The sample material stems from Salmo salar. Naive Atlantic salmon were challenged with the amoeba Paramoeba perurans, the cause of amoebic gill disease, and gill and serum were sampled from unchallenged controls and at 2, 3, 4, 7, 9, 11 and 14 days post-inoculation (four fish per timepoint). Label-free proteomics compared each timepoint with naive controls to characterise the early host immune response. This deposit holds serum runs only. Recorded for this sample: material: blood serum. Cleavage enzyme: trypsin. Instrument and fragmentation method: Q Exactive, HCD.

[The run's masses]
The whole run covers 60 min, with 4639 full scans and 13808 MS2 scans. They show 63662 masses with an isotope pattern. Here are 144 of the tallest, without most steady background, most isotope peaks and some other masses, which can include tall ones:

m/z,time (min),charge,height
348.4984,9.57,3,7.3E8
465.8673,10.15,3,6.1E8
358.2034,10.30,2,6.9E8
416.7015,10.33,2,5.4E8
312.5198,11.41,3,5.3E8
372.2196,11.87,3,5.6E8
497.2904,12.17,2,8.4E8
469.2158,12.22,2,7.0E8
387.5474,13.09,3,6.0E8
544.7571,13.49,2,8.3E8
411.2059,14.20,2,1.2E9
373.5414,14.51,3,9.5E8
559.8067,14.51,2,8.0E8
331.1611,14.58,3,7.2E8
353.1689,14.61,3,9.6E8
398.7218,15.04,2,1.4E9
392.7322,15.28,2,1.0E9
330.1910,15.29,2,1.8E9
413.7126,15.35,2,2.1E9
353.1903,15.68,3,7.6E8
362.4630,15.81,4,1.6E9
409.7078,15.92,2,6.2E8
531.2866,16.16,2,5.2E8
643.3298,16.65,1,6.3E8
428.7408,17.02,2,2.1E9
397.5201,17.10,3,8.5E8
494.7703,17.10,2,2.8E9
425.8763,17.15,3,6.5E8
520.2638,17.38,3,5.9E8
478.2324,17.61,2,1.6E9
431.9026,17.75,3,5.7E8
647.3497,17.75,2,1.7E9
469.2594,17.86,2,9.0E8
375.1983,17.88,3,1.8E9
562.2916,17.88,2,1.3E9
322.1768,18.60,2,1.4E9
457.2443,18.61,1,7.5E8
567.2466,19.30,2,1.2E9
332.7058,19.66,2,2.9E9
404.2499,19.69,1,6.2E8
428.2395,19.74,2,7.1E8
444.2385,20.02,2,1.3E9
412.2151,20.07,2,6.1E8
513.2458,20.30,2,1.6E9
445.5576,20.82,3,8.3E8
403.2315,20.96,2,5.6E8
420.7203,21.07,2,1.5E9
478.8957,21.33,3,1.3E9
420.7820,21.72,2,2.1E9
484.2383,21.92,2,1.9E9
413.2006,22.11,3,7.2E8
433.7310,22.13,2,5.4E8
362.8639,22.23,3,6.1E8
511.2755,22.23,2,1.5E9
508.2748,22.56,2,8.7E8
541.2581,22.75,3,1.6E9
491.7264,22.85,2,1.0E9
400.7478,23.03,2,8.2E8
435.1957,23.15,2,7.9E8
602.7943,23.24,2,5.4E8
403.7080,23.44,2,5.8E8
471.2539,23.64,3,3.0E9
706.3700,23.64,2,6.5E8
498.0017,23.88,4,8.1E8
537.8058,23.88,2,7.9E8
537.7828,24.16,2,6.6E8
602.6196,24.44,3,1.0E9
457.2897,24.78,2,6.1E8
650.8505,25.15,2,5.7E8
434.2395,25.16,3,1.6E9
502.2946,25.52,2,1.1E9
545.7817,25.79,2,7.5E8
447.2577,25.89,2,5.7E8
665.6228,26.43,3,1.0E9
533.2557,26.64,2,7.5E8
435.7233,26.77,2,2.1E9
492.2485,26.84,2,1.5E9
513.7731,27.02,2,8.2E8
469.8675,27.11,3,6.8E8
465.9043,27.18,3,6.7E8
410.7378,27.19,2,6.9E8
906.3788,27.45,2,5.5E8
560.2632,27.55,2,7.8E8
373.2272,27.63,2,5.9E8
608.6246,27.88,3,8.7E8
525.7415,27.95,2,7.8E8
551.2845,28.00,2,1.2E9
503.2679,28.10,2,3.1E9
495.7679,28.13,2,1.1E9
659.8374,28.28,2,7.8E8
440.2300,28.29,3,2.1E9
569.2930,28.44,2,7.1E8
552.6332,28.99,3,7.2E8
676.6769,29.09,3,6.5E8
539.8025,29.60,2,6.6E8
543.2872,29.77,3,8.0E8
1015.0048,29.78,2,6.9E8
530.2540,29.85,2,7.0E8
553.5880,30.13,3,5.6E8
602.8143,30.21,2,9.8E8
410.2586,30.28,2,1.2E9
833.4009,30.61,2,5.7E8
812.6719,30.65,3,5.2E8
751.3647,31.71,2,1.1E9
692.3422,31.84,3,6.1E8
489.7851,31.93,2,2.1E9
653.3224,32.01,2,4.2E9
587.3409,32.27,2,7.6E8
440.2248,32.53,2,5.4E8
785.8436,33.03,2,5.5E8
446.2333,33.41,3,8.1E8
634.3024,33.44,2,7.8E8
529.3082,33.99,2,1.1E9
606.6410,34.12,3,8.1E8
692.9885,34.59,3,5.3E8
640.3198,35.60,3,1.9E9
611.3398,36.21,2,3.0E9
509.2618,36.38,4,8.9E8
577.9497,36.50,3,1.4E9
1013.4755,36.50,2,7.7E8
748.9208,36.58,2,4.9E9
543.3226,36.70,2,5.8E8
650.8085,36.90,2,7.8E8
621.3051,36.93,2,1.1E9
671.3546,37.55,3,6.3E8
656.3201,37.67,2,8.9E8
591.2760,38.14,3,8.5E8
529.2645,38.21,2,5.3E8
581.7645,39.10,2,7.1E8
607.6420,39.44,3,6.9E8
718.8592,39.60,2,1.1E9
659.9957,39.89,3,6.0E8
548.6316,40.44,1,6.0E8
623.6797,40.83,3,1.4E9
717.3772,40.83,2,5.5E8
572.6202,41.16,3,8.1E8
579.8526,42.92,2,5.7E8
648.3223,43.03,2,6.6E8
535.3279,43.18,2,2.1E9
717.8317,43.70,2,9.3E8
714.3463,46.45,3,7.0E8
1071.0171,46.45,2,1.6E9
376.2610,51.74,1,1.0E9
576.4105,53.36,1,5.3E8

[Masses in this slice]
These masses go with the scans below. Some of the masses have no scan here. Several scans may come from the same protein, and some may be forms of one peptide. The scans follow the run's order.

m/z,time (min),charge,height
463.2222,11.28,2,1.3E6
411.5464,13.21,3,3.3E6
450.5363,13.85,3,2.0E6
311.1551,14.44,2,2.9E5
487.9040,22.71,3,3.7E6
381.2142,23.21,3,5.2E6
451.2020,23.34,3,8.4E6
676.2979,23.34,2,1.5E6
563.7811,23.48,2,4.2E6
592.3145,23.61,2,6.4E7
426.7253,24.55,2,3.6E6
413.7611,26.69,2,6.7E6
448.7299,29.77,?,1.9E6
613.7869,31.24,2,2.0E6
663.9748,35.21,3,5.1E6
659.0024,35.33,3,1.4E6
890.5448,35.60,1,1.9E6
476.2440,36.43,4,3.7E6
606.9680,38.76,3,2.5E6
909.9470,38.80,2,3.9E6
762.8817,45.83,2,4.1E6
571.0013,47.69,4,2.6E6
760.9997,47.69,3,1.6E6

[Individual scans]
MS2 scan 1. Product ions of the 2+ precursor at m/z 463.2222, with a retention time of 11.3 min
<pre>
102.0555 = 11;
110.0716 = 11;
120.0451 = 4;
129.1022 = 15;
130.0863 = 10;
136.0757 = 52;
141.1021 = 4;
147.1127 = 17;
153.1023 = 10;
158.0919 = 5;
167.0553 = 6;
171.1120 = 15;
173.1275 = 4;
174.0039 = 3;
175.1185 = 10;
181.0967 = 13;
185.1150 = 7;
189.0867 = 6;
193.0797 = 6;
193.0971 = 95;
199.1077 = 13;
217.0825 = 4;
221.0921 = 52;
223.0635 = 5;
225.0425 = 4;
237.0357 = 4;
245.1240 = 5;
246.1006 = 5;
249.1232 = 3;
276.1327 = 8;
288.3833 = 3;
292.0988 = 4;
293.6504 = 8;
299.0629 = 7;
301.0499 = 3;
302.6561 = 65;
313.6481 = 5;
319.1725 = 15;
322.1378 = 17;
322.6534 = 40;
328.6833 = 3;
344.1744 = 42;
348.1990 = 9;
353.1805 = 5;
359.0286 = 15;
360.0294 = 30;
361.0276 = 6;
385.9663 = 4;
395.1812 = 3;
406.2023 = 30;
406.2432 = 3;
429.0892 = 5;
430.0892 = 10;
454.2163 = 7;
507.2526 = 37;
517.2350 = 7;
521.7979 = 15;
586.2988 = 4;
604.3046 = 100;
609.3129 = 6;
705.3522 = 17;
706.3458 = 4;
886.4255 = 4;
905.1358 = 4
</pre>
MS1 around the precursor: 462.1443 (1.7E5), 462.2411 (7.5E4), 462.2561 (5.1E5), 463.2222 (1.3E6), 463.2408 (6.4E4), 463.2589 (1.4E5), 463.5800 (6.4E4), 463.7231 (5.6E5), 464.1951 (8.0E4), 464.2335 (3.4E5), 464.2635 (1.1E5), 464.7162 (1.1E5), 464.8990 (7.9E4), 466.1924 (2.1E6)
Assigned peaks: y1 +R = 175.12, y3 +GS = 319.17, y4 +S = 406.20, y5 +T = 507.25, y6 +P = 604.30, y6++ = 302.66, y7 +T = 705.35, y7++ = 353.18, b2 +GY = 221.09, b3 +T = 322.14, y1-NH3 = 158.09, y2-NH3 = 245.12, y6-H2O = 586.30, y6-H2O++ = 293.65, y7-H2O++ = 344.17, a2 = 193.10, precursor-H2O++ = 454.22, TP-CO internal = 171.11, TP-H2O internal = 181.10, TS internal = 189.09, TP internal = 199.11, Y immonium = 136.08
Best hit: GYTPTSGSR
ID confidence: 99%
Protein: Beta-2-glycoprotein 1 (LOC106564885, A0A1S3L7B6)

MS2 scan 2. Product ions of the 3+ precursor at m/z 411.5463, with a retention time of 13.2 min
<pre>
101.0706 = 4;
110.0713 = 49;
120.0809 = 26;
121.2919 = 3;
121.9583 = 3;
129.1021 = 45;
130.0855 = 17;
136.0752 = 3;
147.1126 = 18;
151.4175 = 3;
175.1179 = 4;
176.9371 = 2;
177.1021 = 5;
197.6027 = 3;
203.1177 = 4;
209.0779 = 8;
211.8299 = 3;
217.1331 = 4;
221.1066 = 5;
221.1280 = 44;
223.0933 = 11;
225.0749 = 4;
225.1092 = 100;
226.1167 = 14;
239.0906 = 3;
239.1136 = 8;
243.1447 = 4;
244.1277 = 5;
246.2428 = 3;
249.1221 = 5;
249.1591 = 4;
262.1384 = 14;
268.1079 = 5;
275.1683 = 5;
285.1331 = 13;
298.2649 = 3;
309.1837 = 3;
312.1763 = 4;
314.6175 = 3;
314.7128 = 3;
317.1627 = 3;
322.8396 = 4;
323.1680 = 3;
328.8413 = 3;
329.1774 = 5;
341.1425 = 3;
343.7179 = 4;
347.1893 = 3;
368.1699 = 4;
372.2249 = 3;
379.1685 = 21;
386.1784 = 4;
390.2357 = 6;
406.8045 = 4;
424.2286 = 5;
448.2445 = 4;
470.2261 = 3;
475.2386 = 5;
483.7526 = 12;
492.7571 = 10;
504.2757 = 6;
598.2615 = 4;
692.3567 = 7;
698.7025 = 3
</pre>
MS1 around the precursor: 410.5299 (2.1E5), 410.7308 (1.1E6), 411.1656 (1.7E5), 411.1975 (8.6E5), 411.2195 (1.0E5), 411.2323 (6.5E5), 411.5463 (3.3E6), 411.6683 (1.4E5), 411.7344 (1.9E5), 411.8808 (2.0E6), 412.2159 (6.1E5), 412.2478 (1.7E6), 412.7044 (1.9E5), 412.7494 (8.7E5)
Assigned peaks: y1 +K = 147.11, y2 +D = 262.14, y3 +K = 390.24, y4 +N = 504.28, y5++ +L = 309.18, y7++ +TE = 424.23, y8++ +H = 492.76, y8+++ = 328.84, b2 +TF = 249.12, b3 +H = 386.18, y1-H2O = 129.10, y1-NH3 = 130.09, y2-H2O = 244.13, y3-H2O = 372.22, y8-H2O++ = 483.75, b3-H2O = 368.17, b5-H2O = 598.26, a2 = 221.13, H immonium = 110.07, F immonium = 120.08
Best hit: TFHTELNKDK
ID confidence: 99%
Protein: Complement component C7 (c7b, A0A1S3LH18)

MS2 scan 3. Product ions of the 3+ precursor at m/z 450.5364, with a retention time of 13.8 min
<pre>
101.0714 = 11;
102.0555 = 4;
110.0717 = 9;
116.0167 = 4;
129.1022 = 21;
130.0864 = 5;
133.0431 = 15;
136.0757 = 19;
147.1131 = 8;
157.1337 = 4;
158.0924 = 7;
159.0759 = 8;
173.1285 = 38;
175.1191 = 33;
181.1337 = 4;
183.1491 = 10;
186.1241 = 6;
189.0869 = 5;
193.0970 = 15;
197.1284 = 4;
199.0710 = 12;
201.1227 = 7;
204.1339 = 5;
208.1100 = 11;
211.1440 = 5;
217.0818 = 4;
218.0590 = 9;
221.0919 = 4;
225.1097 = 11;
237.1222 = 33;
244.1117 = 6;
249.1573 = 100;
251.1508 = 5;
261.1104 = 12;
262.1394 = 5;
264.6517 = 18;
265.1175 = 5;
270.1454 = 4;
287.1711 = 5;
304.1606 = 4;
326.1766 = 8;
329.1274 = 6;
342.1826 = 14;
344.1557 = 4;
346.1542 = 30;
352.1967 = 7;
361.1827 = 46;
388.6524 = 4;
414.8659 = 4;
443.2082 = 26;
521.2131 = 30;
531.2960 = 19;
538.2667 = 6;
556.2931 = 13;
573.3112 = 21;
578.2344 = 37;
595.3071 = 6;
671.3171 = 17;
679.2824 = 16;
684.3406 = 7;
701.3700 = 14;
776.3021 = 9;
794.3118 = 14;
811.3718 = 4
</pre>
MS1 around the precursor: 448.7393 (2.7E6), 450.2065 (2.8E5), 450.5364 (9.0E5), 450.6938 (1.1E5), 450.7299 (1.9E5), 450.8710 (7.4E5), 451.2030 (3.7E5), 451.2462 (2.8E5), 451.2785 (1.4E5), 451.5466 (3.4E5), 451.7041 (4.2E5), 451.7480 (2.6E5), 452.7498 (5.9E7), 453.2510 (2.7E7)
Assigned peaks: y1 +R = 175.12, y2 +E = 304.16, y3 +G = 361.18, y4 +C[+57.0215] = 521.21, y4++ = 261.11, y5 +G = 578.23, y6 +T = 679.28, y7 +D = 794.31, b2 +KG = 186.12, b3 +C[+57.0215] = 346.15, b4 +P = 443.21, b5 +L = 556.29, b6 +D = 671.32, y1-NH3 = 158.09, y3-NH3 = 344.16, y7-H2O = 776.30, y7-H2O++ = 388.65, b3-NH3 = 329.13, b8-H2O = 811.37, E immonium = 102.06, C(cam) immonium = 133.04
Best hit: KGC[+57.0215]PLDTGC[+57.0215]GER
ID confidence: 99%
Protein: Complement component C7 (c7b, A0A1S3LH18)

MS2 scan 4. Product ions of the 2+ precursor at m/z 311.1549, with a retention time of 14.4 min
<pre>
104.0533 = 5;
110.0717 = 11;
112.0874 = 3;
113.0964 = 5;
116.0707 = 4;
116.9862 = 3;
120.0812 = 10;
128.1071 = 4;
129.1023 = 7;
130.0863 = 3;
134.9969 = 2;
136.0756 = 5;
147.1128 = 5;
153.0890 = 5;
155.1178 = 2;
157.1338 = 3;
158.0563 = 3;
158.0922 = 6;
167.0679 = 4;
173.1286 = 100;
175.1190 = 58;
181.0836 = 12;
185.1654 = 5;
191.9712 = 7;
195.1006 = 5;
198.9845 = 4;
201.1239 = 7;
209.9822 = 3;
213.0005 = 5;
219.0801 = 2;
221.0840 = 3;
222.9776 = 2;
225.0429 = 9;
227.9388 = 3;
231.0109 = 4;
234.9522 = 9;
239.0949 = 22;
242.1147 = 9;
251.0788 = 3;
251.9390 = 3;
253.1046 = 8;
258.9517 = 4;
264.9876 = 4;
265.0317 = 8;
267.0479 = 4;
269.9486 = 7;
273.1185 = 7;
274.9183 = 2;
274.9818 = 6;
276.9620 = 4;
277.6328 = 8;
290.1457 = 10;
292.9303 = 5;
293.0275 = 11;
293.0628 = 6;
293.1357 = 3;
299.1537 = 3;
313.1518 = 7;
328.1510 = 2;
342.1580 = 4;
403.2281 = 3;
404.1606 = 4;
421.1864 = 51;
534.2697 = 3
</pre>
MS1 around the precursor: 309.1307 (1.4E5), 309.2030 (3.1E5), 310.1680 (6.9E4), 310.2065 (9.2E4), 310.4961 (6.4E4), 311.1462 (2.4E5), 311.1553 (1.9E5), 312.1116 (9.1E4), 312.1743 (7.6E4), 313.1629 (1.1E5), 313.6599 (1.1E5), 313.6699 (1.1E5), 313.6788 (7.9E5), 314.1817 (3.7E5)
Assigned peaks: y1 +K = 147.11, y5 = 403.23, y6 +M = 534.27, b2 +SM = 219.08, b5 +GGA = 404.16, y1-H2O = 129.10, y1-NH3 = 130.09, y2-NH3 = 201.12, M immonium = 104.05
Best hit: SMGGAAK
ID confidence: 45%
Protein: Mediator of RNA polymerase II transcription subunit 7 (LOC106612059, A0A1S3SVI6), if the peptide is right

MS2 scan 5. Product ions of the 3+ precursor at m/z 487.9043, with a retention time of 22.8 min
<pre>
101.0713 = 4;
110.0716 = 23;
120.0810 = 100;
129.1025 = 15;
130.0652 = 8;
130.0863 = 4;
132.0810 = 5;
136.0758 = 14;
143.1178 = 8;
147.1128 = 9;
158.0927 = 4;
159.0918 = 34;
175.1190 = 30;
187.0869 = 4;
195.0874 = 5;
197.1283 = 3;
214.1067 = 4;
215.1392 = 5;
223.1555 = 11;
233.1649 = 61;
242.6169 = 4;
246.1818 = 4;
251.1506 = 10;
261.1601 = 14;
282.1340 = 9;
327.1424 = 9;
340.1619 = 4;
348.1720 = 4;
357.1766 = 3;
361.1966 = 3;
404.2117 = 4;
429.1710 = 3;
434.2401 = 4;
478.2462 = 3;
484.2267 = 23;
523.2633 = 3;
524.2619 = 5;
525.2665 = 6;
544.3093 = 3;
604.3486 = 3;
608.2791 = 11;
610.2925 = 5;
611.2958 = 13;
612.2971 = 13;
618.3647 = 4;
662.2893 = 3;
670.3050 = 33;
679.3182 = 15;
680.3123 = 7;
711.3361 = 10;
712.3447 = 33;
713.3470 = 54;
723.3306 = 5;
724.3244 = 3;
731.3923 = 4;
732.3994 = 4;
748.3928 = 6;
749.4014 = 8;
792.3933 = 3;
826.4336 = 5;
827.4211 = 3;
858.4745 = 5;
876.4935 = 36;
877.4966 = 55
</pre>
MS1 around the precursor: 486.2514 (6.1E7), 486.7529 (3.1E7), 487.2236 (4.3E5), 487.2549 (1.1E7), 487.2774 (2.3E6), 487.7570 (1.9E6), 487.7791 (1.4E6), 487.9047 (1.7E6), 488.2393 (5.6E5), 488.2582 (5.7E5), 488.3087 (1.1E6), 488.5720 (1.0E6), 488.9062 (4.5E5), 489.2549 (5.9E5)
Assigned peaks: y1 +R = 175.12, y3++ +HD = 214.11, y4 +G = 484.23, y4++ = 242.62, y5 +W = 670.31, b2 +HI = 251.15, b5 +QDN = 608.28, b6 +A = 679.32, b6++ = 340.16, b7 +L = 792.39, y1-NH3 = 158.09, y5-NH3++ = 327.14, b3-H2O = 361.20, b6-NH3 = 662.29, a2 = 223.16, IQD internal = 357.18, QDNA internal = 429.17, Q immonium = 101.07, H immonium = 110.07, W immonium = 159.09
Best hit: HIQDNALWGHDR
ID confidence: 99%
Protein: Complement component C7 (c7b, A0A1S3LH18)

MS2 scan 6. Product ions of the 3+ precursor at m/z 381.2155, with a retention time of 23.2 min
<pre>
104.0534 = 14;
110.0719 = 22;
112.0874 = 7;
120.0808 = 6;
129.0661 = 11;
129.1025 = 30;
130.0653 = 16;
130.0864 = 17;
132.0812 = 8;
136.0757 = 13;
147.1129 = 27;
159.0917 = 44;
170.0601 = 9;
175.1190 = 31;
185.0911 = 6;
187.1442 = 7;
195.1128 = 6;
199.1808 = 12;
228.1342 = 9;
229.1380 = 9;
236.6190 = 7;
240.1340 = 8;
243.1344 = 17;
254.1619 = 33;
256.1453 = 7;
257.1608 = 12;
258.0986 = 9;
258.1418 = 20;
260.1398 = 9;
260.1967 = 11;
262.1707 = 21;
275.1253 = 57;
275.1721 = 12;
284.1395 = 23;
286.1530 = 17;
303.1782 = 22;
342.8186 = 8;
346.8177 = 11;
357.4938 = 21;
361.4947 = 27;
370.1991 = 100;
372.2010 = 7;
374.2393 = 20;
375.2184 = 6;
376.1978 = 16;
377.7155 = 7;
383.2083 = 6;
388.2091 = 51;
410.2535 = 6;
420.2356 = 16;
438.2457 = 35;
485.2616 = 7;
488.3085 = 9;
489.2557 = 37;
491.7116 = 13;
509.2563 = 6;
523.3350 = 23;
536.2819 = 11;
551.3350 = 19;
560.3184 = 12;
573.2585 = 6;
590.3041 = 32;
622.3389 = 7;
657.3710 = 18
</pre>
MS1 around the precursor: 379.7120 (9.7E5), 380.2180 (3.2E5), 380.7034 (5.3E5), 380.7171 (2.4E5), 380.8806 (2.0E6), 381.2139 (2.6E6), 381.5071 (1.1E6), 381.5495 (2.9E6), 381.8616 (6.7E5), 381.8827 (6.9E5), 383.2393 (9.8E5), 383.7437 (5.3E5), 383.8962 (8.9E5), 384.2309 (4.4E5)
Assigned peaks: y1 +K = 147.11, y2 +Q = 275.17, y3 +V = 374.24, y4 +W = 560.32, y5 +P = 657.37, y6++ +P = 377.72, b2 +HH = 275.13, b3 +L = 388.21, b4 +P = 485.26, b4++ = 243.13, y1-H2O = 129.10, y1-NH3 = 130.09, y2-H2O = 257.16, y2-NH3 = 258.14, b3-H2O = 370.20, b8-H2O++ = 489.26, PP internal = 195.11, VQ internal = 228.13, PW-CO internal = 256.15, PW internal = 284.14, WV internal = 286.15, PWV internal = 383.21, H immonium = 110.07, W immonium = 159.09
Best hit: HHLPPWVQK
ID confidence: 90%

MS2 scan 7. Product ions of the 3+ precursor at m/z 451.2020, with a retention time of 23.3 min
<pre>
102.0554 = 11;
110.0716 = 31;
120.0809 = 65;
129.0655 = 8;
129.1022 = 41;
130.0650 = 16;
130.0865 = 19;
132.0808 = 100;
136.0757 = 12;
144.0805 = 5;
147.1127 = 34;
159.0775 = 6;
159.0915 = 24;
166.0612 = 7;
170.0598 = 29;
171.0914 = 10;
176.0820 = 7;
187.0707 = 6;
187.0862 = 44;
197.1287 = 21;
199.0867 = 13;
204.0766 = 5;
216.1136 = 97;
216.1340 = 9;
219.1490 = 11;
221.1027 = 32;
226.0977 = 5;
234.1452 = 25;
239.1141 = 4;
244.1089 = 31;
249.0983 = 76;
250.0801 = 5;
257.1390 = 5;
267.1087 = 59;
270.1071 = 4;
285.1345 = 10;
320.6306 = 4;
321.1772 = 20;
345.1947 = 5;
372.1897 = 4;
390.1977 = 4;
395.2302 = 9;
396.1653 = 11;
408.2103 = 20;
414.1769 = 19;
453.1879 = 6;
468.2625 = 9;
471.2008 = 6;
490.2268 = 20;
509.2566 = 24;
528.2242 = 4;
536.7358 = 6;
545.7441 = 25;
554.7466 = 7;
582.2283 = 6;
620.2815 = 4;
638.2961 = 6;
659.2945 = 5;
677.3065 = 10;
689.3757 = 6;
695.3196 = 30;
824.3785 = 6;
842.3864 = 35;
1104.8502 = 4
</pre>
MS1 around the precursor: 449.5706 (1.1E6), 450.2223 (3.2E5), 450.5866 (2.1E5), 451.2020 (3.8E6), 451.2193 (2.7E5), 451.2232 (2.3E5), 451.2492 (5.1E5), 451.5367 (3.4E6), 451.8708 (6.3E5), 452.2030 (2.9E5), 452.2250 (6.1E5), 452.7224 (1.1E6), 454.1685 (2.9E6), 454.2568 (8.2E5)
Assigned peaks: y1 +K = 147.11, y2 +S = 234.15, y3 +S = 321.18, y4 +S = 408.21, y5 +T = 509.26, y6 +E = 638.30, y7 +G = 695.32, y8 +F = 842.39, y9++ +H = 490.23, y10++ +E = 554.75, b2 +GW = 244.11, y1-H2O = 129.10, y1-NH3 = 130.09, y2-H2O = 216.13, y4-H2O = 390.20, y6-H2O = 620.28, y7-H2O = 677.31, y8-H2O = 824.38, y10-H2O++ = 545.74, b2-H2O = 226.10, a2 = 216.11, GE-CO internal = 159.08, GE internal = 187.07, EH-CO internal = 239.11, EH-H2O internal = 249.10, HF-CO internal = 257.14, EH internal = 267.11, HF internal = 285.13, EHF-H2O internal = 396.17, EHF internal = 414.18, WEH internal = 453.19, EHFG internal = 471.20, E immonium = 102.06, H immonium = 110.07, F immonium = 120.08, W immonium = 159.09
Best hit: GWEHFGETSSSK
ID confidence: 99%
Protein: N-acetylmuramoyl-L-alanine amidase (LOC106564993, A0A1S3L7S4)

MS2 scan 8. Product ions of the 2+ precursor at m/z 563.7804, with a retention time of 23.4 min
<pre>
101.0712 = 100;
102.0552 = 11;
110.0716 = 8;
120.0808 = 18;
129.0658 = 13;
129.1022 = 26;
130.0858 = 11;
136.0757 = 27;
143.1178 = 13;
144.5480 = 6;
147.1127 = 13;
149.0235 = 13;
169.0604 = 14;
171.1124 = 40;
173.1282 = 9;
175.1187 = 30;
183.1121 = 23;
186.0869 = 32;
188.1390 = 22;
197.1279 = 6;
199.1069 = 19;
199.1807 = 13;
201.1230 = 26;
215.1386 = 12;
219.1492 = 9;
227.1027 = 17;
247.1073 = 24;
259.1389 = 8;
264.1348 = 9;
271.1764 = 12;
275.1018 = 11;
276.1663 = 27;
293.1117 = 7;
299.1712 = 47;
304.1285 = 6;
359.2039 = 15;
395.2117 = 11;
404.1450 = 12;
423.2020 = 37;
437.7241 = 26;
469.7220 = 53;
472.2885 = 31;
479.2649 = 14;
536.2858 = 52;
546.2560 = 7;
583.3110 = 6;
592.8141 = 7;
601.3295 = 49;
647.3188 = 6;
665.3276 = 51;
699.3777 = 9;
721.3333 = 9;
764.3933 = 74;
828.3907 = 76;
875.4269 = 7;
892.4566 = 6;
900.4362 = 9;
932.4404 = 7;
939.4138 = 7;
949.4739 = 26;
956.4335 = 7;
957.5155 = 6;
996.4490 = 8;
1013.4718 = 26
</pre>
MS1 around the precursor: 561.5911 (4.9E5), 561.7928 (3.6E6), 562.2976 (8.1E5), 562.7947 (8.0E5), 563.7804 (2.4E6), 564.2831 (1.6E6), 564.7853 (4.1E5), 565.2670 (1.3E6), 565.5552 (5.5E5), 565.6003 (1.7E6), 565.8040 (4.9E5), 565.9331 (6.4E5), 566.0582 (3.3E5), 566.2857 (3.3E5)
Assigned peaks: y1 +R = 175.12, y2 +T = 276.17, y3 +M[+15.9949] = 423.20, y4 +I = 536.29, y5 +E = 665.33, y6 +Y = 828.39, y8 +GQ = 1013.47, b2 +LG = 171.11, b3 +Q = 299.17, y2-NH3 = 259.14, y3-CH4SO = 359.20, y4-CH4SO = 472.29, y5-CH4SO = 601.33, y5-H2O = 647.32, y6-CH4SO = 764.39, y7-CH4SO = 892.46, y7-NH3 = 939.41, y7-H2O++ = 469.72, y8-CH4SO = 949.47, y8-NH3 = 996.45, a2 = 143.12, a3 = 271.18, Q immonium = 101.07, E immonium = 102.06, Y immonium = 136.08
Best hit: LGQYEIM[+15.9949]TR
ID confidence: 99%
Protein: Inter-alpha-trypsin inhibitor heavy chain H3 (LOC106565822, A0A1S3LD30)

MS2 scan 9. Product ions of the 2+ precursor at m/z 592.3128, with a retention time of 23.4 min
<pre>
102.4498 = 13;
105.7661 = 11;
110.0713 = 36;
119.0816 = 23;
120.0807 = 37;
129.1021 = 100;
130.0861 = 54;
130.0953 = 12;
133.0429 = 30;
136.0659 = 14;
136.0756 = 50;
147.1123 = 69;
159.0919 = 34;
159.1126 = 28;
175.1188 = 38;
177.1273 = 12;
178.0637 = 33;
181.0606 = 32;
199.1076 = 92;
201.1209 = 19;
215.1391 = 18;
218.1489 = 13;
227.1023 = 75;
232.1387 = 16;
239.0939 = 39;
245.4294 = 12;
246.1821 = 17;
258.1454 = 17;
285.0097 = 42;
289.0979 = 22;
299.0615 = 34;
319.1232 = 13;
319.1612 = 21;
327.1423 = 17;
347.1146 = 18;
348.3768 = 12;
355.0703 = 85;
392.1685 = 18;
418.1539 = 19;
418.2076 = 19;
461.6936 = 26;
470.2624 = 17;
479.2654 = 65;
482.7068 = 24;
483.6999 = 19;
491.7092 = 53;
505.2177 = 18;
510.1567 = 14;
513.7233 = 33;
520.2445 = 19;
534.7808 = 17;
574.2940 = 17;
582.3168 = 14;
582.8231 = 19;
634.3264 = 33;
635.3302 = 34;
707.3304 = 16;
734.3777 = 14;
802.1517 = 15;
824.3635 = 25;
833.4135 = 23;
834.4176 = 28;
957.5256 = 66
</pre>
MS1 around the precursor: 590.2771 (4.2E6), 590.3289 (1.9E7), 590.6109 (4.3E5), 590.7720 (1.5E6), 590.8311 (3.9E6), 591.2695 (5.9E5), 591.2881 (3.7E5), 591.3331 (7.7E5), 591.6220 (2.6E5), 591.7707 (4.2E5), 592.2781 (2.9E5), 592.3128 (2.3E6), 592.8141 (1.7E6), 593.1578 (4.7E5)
Assigned peaks: no ion series assigned
Best hit: unidentified

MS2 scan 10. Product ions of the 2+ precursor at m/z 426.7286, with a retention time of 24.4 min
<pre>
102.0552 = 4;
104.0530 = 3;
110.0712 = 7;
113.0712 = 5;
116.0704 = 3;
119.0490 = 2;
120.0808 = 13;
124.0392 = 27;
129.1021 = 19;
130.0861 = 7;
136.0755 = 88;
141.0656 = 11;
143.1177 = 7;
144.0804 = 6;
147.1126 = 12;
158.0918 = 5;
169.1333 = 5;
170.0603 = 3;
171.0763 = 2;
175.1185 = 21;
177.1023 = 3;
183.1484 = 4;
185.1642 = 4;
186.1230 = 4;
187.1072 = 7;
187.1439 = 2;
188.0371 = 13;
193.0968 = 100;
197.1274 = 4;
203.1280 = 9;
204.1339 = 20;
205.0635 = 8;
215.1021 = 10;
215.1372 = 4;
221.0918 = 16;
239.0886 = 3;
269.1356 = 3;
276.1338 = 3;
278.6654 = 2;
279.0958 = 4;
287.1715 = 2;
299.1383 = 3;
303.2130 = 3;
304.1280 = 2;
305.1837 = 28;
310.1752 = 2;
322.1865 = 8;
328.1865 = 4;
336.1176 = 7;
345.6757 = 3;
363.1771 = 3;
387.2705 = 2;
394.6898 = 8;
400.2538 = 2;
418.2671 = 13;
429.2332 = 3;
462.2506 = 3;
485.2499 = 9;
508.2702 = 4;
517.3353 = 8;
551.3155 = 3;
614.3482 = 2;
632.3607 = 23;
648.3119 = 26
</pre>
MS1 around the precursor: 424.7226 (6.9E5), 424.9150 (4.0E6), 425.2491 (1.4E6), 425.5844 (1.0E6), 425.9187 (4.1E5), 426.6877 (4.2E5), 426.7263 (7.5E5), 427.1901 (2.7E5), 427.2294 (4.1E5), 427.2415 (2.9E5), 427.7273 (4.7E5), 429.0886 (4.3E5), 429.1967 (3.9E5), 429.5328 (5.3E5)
Assigned peaks: y1 +K = 147.11, y2 +G = 204.13, y3 +T = 305.18, y4 +L = 418.27, y5 +V = 517.34, y6 +D = 632.36, b2 +GY = 221.09, b3 +D = 336.12, y1-H2O = 129.10, y1-NH3 = 130.09, y2-H2O = 186.12, y2-NH3 = 187.11, y3-H2O = 287.17, y4-H2O = 400.25, y6-H2O = 614.35, a2 = 193.10, LT-CO internal = 187.14, LT-H2O internal = 197.13, DV internal = 215.10, LT internal = 215.14, YD internal = 279.10, DVL internal = 328.19, DVLT internal = 429.23, Y immonium = 136.08
Best hit: GYDVLTGK
ID confidence: 99%
Protein: Complement component C7 (c7b, A0A1S3LH18)

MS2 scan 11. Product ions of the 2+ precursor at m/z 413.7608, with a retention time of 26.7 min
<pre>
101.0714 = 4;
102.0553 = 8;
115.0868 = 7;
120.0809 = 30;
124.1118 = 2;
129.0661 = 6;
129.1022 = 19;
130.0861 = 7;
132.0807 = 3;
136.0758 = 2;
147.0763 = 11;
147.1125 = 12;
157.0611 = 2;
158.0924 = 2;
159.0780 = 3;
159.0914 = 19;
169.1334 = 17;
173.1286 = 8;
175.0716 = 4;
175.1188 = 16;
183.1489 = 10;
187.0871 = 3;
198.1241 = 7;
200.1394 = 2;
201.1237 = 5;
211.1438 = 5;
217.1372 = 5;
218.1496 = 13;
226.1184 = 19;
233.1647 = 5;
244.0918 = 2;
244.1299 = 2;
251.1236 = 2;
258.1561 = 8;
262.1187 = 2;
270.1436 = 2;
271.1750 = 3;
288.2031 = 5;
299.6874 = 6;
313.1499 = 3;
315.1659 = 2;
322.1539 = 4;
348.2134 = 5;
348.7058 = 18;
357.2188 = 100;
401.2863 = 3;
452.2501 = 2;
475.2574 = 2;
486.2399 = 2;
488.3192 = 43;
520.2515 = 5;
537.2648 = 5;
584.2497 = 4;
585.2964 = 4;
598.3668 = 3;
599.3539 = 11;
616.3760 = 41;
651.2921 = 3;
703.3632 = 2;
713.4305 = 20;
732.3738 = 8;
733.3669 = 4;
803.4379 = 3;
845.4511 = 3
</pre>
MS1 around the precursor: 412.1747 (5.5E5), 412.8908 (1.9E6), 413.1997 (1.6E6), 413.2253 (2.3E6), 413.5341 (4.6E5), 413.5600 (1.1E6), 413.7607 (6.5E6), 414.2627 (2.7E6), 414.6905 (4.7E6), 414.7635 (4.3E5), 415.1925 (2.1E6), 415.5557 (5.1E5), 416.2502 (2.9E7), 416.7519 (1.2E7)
Assigned peaks: y1 +R = 175.12, y2 +L = 288.20, y3 +I = 401.29, y4 +S = 488.32, y5 +Q = 616.38, y6 +P = 713.43, y6++ = 357.22, b2 +LP = 211.14, y1-NH3 = 158.09, y2-NH3 = 271.18, y5-H2O = 598.37, y5-NH3 = 599.35, y5-H2O++ = 299.69, y6-H2O++ = 348.21, y6-NH3++ = 348.71, a2 = 183.15, SI-CO internal = 173.13, PQ-CO internal = 198.12, SI internal = 201.12, PQ internal = 226.12, PQS internal = 313.15, Q immonium = 101.07
Best hit: LPQSILR
ID confidence: 99%
Protein: Complement component C7 (c7b, A0A1S3LH18)

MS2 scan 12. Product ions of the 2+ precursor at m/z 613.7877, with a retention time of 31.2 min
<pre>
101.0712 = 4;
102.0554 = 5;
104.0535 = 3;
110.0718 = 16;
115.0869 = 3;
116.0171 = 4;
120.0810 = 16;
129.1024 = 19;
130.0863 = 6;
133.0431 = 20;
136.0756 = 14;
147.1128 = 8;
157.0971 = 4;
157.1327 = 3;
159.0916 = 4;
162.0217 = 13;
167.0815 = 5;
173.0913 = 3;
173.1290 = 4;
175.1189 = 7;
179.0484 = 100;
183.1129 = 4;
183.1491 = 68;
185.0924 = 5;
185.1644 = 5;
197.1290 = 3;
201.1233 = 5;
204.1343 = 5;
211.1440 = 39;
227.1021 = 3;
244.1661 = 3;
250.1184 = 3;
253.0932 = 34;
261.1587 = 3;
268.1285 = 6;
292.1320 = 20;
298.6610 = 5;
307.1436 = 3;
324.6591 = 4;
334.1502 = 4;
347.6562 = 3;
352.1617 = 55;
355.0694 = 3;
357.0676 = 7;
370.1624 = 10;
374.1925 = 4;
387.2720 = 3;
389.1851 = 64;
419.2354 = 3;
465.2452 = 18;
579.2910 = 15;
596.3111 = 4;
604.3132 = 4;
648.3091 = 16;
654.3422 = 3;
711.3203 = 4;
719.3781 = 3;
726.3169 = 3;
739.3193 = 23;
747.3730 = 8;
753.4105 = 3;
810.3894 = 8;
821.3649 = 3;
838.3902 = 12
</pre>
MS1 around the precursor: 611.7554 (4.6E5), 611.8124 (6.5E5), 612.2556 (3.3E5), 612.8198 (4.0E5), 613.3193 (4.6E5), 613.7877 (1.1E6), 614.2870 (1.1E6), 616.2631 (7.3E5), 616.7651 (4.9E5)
Assigned peaks: y1 +C[+57.0215] = 179.05, y2 +I = 292.13, y3 +P = 389.19, b2 +DH = 253.09, b3 +V = 352.16, b4 +I = 465.25, b5 +N = 579.29, b6 +C[+57.0215] = 739.32, b6++ = 370.16, b7 +V = 838.39, b3-H2O = 334.15, b7-NH3 = 821.36, a6 = 711.32, a7 = 810.39, PI-CO internal = 183.15, VP internal = 197.13, PI internal = 211.14, H immonium = 110.07, C(cam) immonium = 133.04
Best hit: DHVINC[+57.0215]VPIC[+57.0215]
ID confidence: 99%
Protein: Complement component C8 gamma chain (CO8G, B9EM38)

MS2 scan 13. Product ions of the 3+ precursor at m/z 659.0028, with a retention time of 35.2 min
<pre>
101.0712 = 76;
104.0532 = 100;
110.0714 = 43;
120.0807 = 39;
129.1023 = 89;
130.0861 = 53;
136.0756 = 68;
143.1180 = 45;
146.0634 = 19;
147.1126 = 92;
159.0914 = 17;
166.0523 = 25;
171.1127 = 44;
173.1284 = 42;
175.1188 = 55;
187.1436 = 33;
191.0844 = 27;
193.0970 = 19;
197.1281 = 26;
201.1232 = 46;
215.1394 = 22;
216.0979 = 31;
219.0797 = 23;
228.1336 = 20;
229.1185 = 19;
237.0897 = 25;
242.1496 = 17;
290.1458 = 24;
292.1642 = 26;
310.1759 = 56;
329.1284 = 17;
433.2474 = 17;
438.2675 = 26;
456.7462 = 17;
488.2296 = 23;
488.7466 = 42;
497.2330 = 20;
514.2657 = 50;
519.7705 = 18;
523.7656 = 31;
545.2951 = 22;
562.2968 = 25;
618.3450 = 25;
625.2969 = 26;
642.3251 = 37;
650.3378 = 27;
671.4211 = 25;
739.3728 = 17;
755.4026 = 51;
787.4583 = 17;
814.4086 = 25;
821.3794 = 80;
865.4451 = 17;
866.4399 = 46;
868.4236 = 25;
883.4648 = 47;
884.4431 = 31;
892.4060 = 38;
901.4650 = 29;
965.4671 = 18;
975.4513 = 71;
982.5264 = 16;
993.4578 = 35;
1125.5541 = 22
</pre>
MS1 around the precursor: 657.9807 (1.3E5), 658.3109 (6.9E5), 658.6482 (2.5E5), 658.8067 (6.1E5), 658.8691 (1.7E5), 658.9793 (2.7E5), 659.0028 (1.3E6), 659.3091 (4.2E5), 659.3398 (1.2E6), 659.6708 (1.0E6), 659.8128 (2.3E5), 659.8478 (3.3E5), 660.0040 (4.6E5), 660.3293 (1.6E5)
Assigned peaks: y1 +K = 147.11, y2 +Y = 310.18, y4 +GF = 514.27, y5 +Q = 642.33, y6 +L = 755.40, y7 +Q = 883.46, y8 +V = 982.53, b3 +RIY = 433.25, b4 +E = 562.30, b7 +GSD = 821.38, b8 +A = 892.41, b9 +T = 993.46, b9++ = 497.23, y1-H2O = 129.10, y1-NH3 = 130.09, y2-H2O = 292.16, y5-NH3 = 625.30, y7-NH3 = 866.44, b9-H2O = 975.45, b9-H2O++ = 488.23, a9 = 965.47, Q immonium = 101.07, F immonium = 120.08, Y immonium = 136.08
Best hit: RIYEGSDATVQLQGFYK
ID confidence: 99%
Protein: Inter-alpha-trypsin inhibitor heavy chain H3 (LOC106565822, A0A1S3LD30)

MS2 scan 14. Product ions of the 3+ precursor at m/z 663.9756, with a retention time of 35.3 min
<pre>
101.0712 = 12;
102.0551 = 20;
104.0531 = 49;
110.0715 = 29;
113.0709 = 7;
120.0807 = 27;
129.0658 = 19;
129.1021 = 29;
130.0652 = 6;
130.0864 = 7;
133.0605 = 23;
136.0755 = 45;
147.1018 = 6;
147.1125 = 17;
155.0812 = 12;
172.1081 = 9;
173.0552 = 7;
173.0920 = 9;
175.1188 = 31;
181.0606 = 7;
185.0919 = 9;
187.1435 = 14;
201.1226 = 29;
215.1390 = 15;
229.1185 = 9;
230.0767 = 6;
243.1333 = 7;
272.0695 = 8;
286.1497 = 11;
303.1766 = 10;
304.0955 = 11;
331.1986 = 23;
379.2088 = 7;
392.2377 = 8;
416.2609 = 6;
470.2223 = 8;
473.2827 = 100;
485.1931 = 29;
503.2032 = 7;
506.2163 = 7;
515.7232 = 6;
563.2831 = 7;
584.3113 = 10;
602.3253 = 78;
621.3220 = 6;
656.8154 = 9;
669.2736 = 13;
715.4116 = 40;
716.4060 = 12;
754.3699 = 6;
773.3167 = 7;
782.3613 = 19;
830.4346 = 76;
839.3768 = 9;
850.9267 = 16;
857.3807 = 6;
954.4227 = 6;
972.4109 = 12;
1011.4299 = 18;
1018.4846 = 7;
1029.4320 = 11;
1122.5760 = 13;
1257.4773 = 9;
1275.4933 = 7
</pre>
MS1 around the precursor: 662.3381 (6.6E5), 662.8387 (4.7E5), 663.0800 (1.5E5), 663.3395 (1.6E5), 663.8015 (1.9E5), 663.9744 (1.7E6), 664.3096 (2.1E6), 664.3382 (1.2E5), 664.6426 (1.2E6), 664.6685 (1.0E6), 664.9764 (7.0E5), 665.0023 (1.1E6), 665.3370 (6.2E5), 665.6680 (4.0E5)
Assigned peaks: y1 +R = 175.12, y2 +Q = 303.18, y3 +L = 416.26, y4 +G = 473.28, y5 +E = 602.33, y6 +L = 715.41, y7 +D = 830.43, y9 +GM = 1018.48, y16++ = 850.93, b4 = 503.20, b8 = 857.38, b9 +D = 972.41, b10 +G = 1029.43, b12 +MD = 1275.49, y2-NH3 = 286.15, y5-H2O = 584.31, b2-H2O = 272.07, b4-H2O = 485.19, b6-H2O = 669.27, b7-H2O = 782.36, b8-H2O = 839.38, b9-H2O = 954.42, b10-H2O = 1011.43, b10-H2O++ = 506.22, b12-H2O = 1257.48, a1 = 102.06, GD internal = 173.06, PS internal = 185.09, SL internal = 201.12, LE-CO internal = 215.14, DL internal = 229.12, GDG internal = 230.08, LE internal = 243.13, DGM internal = 304.10, PSLGD internal = 470.22, Q immonium = 101.07, M immonium = 104.05
Best hit: EC[+57.0215]GRPSLGDGMDLEGLQR
ID confidence: 99%
Protein: Beta-2-glycoprotein 1 (LOC106564885, A0A1S3L7B6)

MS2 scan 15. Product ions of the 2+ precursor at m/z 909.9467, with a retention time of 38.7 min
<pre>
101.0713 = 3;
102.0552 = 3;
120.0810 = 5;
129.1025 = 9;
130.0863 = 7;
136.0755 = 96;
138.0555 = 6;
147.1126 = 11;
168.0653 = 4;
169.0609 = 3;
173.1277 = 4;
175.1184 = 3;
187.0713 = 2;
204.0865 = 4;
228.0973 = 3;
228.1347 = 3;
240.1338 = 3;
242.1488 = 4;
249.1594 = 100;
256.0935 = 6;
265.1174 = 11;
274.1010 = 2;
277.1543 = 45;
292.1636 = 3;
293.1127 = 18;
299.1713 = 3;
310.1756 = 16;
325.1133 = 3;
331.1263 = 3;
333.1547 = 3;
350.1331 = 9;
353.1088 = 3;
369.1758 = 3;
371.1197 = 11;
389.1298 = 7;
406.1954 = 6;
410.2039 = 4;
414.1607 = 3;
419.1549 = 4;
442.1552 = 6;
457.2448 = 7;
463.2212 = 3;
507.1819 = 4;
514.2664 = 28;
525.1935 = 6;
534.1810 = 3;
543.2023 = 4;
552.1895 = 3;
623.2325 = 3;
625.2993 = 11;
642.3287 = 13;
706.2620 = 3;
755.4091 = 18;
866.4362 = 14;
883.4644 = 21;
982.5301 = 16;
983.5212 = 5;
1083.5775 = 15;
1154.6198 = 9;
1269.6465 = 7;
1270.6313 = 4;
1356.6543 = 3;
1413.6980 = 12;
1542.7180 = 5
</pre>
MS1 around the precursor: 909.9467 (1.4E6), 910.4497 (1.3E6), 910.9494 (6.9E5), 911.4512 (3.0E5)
Against scan 13, the neutral mass is about 156.11 Da lighter. Shared peaks include that scan's y1, y2, y4, y5, y6, y7 and y8. Shifted by that mass: scan 13's b4 to 406.20 (b3 here).
Assigned peaks: y1 +K = 147.11, y2 +Y = 310.18, y3 +F = 457.24, y4 +G = 514.27, y5 +Q = 642.33, y6 +L = 755.41, y7 +Q = 883.46, y8 +V = 982.53, y9 +T = 1083.58, y10 +A = 1154.62, y11 +D = 1269.65, y13 +GS = 1413.70, b2 +IY = 277.15, b3 +E = 406.20, b4 +G = 463.22, y1-H2O = 129.10, y1-NH3 = 130.09, y2-H2O = 292.16, y5-NH3 = 625.30, y7-NH3 = 866.44, a2 = 249.16, EG-H2O internal = 169.06, EG internal = 187.07, VQ internal = 228.13, QL internal = 242.15, EGS-H2O internal = 256.09, YE-CO internal = 265.12, EGS internal = 274.10, YE internal = 293.11, LQG internal = 299.17, GSDA internal = 331.13, QGF internal = 333.15, YEG internal = 350.13, EGSD internal = 389.13, Q immonium = 101.07, E immonium = 102.06, F immonium = 120.08, Y immonium = 136.08
Best hit: IYEGSDATVQLQGFYK
ID confidence: 99%
Protein: Inter-alpha-trypsin inhibitor heavy chain H3 (LOC106565822, A0A1S3LD30)

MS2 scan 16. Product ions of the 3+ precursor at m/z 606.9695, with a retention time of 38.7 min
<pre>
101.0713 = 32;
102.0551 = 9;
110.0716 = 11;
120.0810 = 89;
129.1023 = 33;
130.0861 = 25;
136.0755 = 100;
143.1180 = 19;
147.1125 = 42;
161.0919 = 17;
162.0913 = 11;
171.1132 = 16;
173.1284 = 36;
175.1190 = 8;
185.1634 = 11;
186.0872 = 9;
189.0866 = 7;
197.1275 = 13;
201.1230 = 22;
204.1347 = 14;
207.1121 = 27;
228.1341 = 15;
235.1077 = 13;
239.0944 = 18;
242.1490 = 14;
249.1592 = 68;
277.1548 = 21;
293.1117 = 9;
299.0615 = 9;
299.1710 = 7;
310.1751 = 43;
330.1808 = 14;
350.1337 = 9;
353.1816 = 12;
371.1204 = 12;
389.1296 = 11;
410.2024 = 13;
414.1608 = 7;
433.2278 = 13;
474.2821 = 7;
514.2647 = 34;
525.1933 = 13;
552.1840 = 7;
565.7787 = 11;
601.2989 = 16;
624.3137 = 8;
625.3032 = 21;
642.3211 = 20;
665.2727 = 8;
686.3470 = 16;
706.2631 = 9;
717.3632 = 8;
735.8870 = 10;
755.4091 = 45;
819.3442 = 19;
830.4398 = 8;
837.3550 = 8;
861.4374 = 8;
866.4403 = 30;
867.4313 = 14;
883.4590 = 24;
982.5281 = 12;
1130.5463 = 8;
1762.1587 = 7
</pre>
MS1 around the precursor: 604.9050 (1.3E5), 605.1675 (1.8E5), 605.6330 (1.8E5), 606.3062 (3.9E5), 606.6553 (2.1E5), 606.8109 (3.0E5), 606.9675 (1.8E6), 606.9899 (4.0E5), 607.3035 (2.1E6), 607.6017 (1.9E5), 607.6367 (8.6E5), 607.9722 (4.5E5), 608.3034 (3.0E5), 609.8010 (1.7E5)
The same neutral mass as scan 15, in a different charge state and at about the same time. The peaks in common include that scan's b2, y1, y2, y4, y5, y6, y7 and y8.
Assigned peaks: y1 +K = 147.11, y2 +Y = 310.18, y4 +GF = 514.26, y5 +Q = 642.32, y6 +L = 755.41, y7 +Q = 883.46, y8 +V = 982.53, b2 +IY = 277.15, b6 = 665.27, b8 +AT = 837.36, y1-H2O = 129.10, y1-NH3 = 130.09, y5-NH3 = 625.30, y7-NH3 = 866.44, b8-H2O = 819.34, a2 = 249.16, precursor-NH3+++ = 601.30, TV-CO internal = 173.13, QG internal = 186.09, TV internal = 201.12, VQ internal = 228.13, QL internal = 242.15, YE internal = 293.11, LQG internal = 299.17, YEG internal = 350.13, EGSD internal = 389.13, Q immonium = 101.07, E immonium = 102.06, F immonium = 120.08, Y immonium = 136.08
Best hit: IYEGSDATVQLQGFYK
ID confidence: 99%
Protein: Inter-alpha-trypsin inhibitor heavy chain H3 (LOC106565822, A0A1S3LD30)

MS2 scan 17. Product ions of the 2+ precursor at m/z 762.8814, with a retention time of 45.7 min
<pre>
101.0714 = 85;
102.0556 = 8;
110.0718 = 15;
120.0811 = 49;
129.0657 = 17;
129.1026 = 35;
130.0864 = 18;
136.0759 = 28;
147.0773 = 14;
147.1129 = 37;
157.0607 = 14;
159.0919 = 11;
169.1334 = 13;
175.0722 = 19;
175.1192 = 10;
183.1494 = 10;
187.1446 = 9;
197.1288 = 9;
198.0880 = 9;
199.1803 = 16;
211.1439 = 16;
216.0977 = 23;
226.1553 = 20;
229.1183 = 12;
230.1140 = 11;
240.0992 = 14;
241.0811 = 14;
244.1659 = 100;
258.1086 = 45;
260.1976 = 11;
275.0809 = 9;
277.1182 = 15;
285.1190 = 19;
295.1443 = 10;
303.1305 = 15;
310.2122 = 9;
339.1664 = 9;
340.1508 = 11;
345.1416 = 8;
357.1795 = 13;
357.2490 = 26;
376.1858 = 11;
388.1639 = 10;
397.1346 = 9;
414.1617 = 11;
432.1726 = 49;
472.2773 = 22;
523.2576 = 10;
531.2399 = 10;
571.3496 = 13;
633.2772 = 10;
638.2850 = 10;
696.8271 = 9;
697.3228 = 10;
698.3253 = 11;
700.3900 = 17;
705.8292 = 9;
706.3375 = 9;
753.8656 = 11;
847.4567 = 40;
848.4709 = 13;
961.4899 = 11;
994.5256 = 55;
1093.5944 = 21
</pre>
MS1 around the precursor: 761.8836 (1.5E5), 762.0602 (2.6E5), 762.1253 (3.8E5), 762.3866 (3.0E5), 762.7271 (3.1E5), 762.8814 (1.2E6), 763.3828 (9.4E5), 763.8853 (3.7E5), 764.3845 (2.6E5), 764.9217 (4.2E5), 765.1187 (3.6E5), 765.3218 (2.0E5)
Assigned peaks: y1 +K = 147.11, y2 +P = 244.17, y3 +L = 357.25, y4 +D = 472.28, y5 +V = 571.35, y6 +E = 700.39, y7 +F = 847.46, y8 +F = 994.53, y9 +V = 1093.59, b2 +SS = 175.07, b3 +Q = 303.13, b4 +E = 432.17, b5 +V = 531.24, y1-H2O = 129.10, y1-NH3 = 130.09, y2-H2O = 226.16, b2-H2O = 157.06, b3-H2O = 285.12, b4-H2O = 414.16, a2 = 147.08, LP-CO internal = 183.15, SQ-H2O internal = 198.09, LP internal = 211.14, SQ internal = 216.10, EV internal = 229.12, QE-CO internal = 230.11, QE-H2O internal = 240.10, QE internal = 258.11, FE internal = 277.12, FF internal = 295.14, QEV-H2O internal = 339.17, SQE internal = 345.14, QEV internal = 357.18, EVF internal = 376.19, EVFF internal = 523.26, Q immonium = 101.07, E immonium = 102.06, F immonium = 120.08
Best hit: SSQEVFFEVDLPK
ID confidence: 99%
Protein: Inter-alpha-trypsin inhibitor heavy chain H3 (LOC106565822, A0A1S3LD30)

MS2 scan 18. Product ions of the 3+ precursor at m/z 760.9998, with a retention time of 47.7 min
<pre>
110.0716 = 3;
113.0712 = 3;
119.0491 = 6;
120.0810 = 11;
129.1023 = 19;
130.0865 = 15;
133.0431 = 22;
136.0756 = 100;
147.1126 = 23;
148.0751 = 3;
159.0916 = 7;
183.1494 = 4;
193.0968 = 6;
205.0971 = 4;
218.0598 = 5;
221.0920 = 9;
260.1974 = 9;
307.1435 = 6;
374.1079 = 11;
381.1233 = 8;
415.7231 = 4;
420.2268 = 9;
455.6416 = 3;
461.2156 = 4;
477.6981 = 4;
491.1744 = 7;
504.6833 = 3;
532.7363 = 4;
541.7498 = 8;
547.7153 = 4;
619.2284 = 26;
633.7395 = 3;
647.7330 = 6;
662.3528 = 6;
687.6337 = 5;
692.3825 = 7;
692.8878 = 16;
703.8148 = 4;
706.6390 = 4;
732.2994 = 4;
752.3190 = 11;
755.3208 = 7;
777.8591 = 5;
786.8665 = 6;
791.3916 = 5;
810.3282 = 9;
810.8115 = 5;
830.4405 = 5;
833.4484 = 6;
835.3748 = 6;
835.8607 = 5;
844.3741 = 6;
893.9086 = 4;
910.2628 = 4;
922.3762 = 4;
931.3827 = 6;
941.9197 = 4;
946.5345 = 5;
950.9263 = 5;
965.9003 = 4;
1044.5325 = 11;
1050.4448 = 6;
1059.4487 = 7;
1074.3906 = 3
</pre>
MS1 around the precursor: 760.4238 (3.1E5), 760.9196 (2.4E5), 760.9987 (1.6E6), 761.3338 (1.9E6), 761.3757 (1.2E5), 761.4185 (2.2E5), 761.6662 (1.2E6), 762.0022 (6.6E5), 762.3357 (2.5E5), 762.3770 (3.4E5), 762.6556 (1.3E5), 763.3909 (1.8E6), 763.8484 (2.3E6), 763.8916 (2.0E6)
Assigned peaks: y1 +K = 147.11, y2 +L = 260.20, y3 +C[+57.0215] = 420.23, y5 +IE = 662.35, y6 +E = 791.39, y9 +GPV = 1044.53, y14++ = 844.37, y15++ +V = 893.91, y16++ +N = 950.93, y17+++ +C[+57.0215] = 687.63, y18++ +G = 1059.45, y18+++ = 706.64, b2 +YG = 221.09, b3 +C[+57.0215] = 381.12, b7 = 910.26, y1-H2O = 129.10, y1-NH3 = 130.09, y14-H2O++ = 835.37, y14-NH3++ = 835.86, y16-H2O++ = 941.92, y18-H2O++ = 1050.44, a2 = 193.10, precursor-NH3+++ = 755.32, GC[+57.0215] internal = 218.06, C(cam) immonium = 133.04, Y immonium = 136.08
Best hit: YGC[+57.0215]NVDYVLDGPVEIEC[+57.0215]LK + a calcium ion in place of two protons (+37.947 Da) (site open)
ID confidence: 90%
Protein: Beta-2-glycoprotein 1 (LOC106564885, A0A1S3L7B6)

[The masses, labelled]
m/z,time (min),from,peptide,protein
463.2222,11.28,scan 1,GYTPTSGSR,Beta-2-glycoprotein 1 (A0A1S3L7B6)
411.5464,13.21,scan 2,TFHTELNKDK,c7b
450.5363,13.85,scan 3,KGC[+57.0215]PLDTGC[+57.0215]GER,c7b
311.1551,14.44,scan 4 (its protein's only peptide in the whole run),SMGGAAK (only a guess),"Mediator of RNA polymerase II transcription subunit 7 (A0A1S3SVI6), if the peptide is right (rests on one peptide)"
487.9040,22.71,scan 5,HIQDNALWGHDR,c7b
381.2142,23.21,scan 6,HHLPPWVQK,-
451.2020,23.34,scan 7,GWEHFGETSSSK,N-acetylmuramoyl-L-alanine amidase (A0A1S3L7S4)
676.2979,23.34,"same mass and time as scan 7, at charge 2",GWEHFGETSSSK,N-acetylmuramoyl-L-alanine amidase (A0A1S3L7S4)
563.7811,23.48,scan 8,LGQYEIM[+15.9949]TR,Inter-alpha-trypsin inhibitor heavy chain H3 (A0A1S3LD30)
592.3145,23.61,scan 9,not assigned,-
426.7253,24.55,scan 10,GYDVLTGK,c7b
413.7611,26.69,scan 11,LPQSILR,c7b
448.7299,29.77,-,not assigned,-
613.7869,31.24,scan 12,DHVINC[+57.0215]VPIC[+57.0215],CO8G
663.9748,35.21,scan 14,EC[+57.0215]GRPSLGDGMDLEGLQR,Beta-2-glycoprotein 1 (A0A1S3L7B6)
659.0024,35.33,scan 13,RIYEGSDATVQLQGFYK,Inter-alpha-trypsin inhibitor heavy chain H3 (A0A1S3LD30)
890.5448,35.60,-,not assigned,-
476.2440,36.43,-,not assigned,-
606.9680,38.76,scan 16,IYEGSDATVQLQGFYK,Inter-alpha-trypsin inhibitor heavy chain H3 (A0A1S3LD30)
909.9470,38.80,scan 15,IYEGSDATVQLQGFYK,Inter-alpha-trypsin inhibitor heavy chain H3 (A0A1S3LD30)
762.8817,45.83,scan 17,SSQEVFFEVDLPK,Inter-alpha-trypsin inhibitor heavy chain H3 (A0A1S3LD30)
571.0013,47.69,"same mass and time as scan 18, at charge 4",YGC[+57.0215]NVDYVLDGPVEIEC[+57.0215]LK with a calcium ion in place of two protons (+37.947 Da); the site is not settled,Beta-2-glycoprotein 1 (A0A1S3L7B6)
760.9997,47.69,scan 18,YGC[+57.0215]NVDYVLDGPVEIEC[+57.0215]LK + a calcium ion in place of two protons (+37.947 Da) (site open),Beta-2-glycoprotein 1 (A0A1S3L7B6)

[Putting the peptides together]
- Scans 1, 14 and 18: 3 peptides of Beta-2-glycoprotein 1 (LOC106564885, A0A1S3L7B6). These scans cover residues 24-41, 56-64 and 234-252 of its 351 residues.
- Scans 2, 3, 5, 10 and 11: 5 peptides of Complement component C7 (c7b, A0A1S3LH18). These scans cover residues 79-90, 145-152, 181-187, 212-223 and 225-234 of its 812 residues.
- Scans 8, 13, 15, 16 and 17: 4 peptides of Inter-alpha-trypsin inhibitor heavy chain H3 (LOC106565822, A0A1S3LD30). These scans cover residues 83-95, 174-182 and 459-475 of its 909 residues.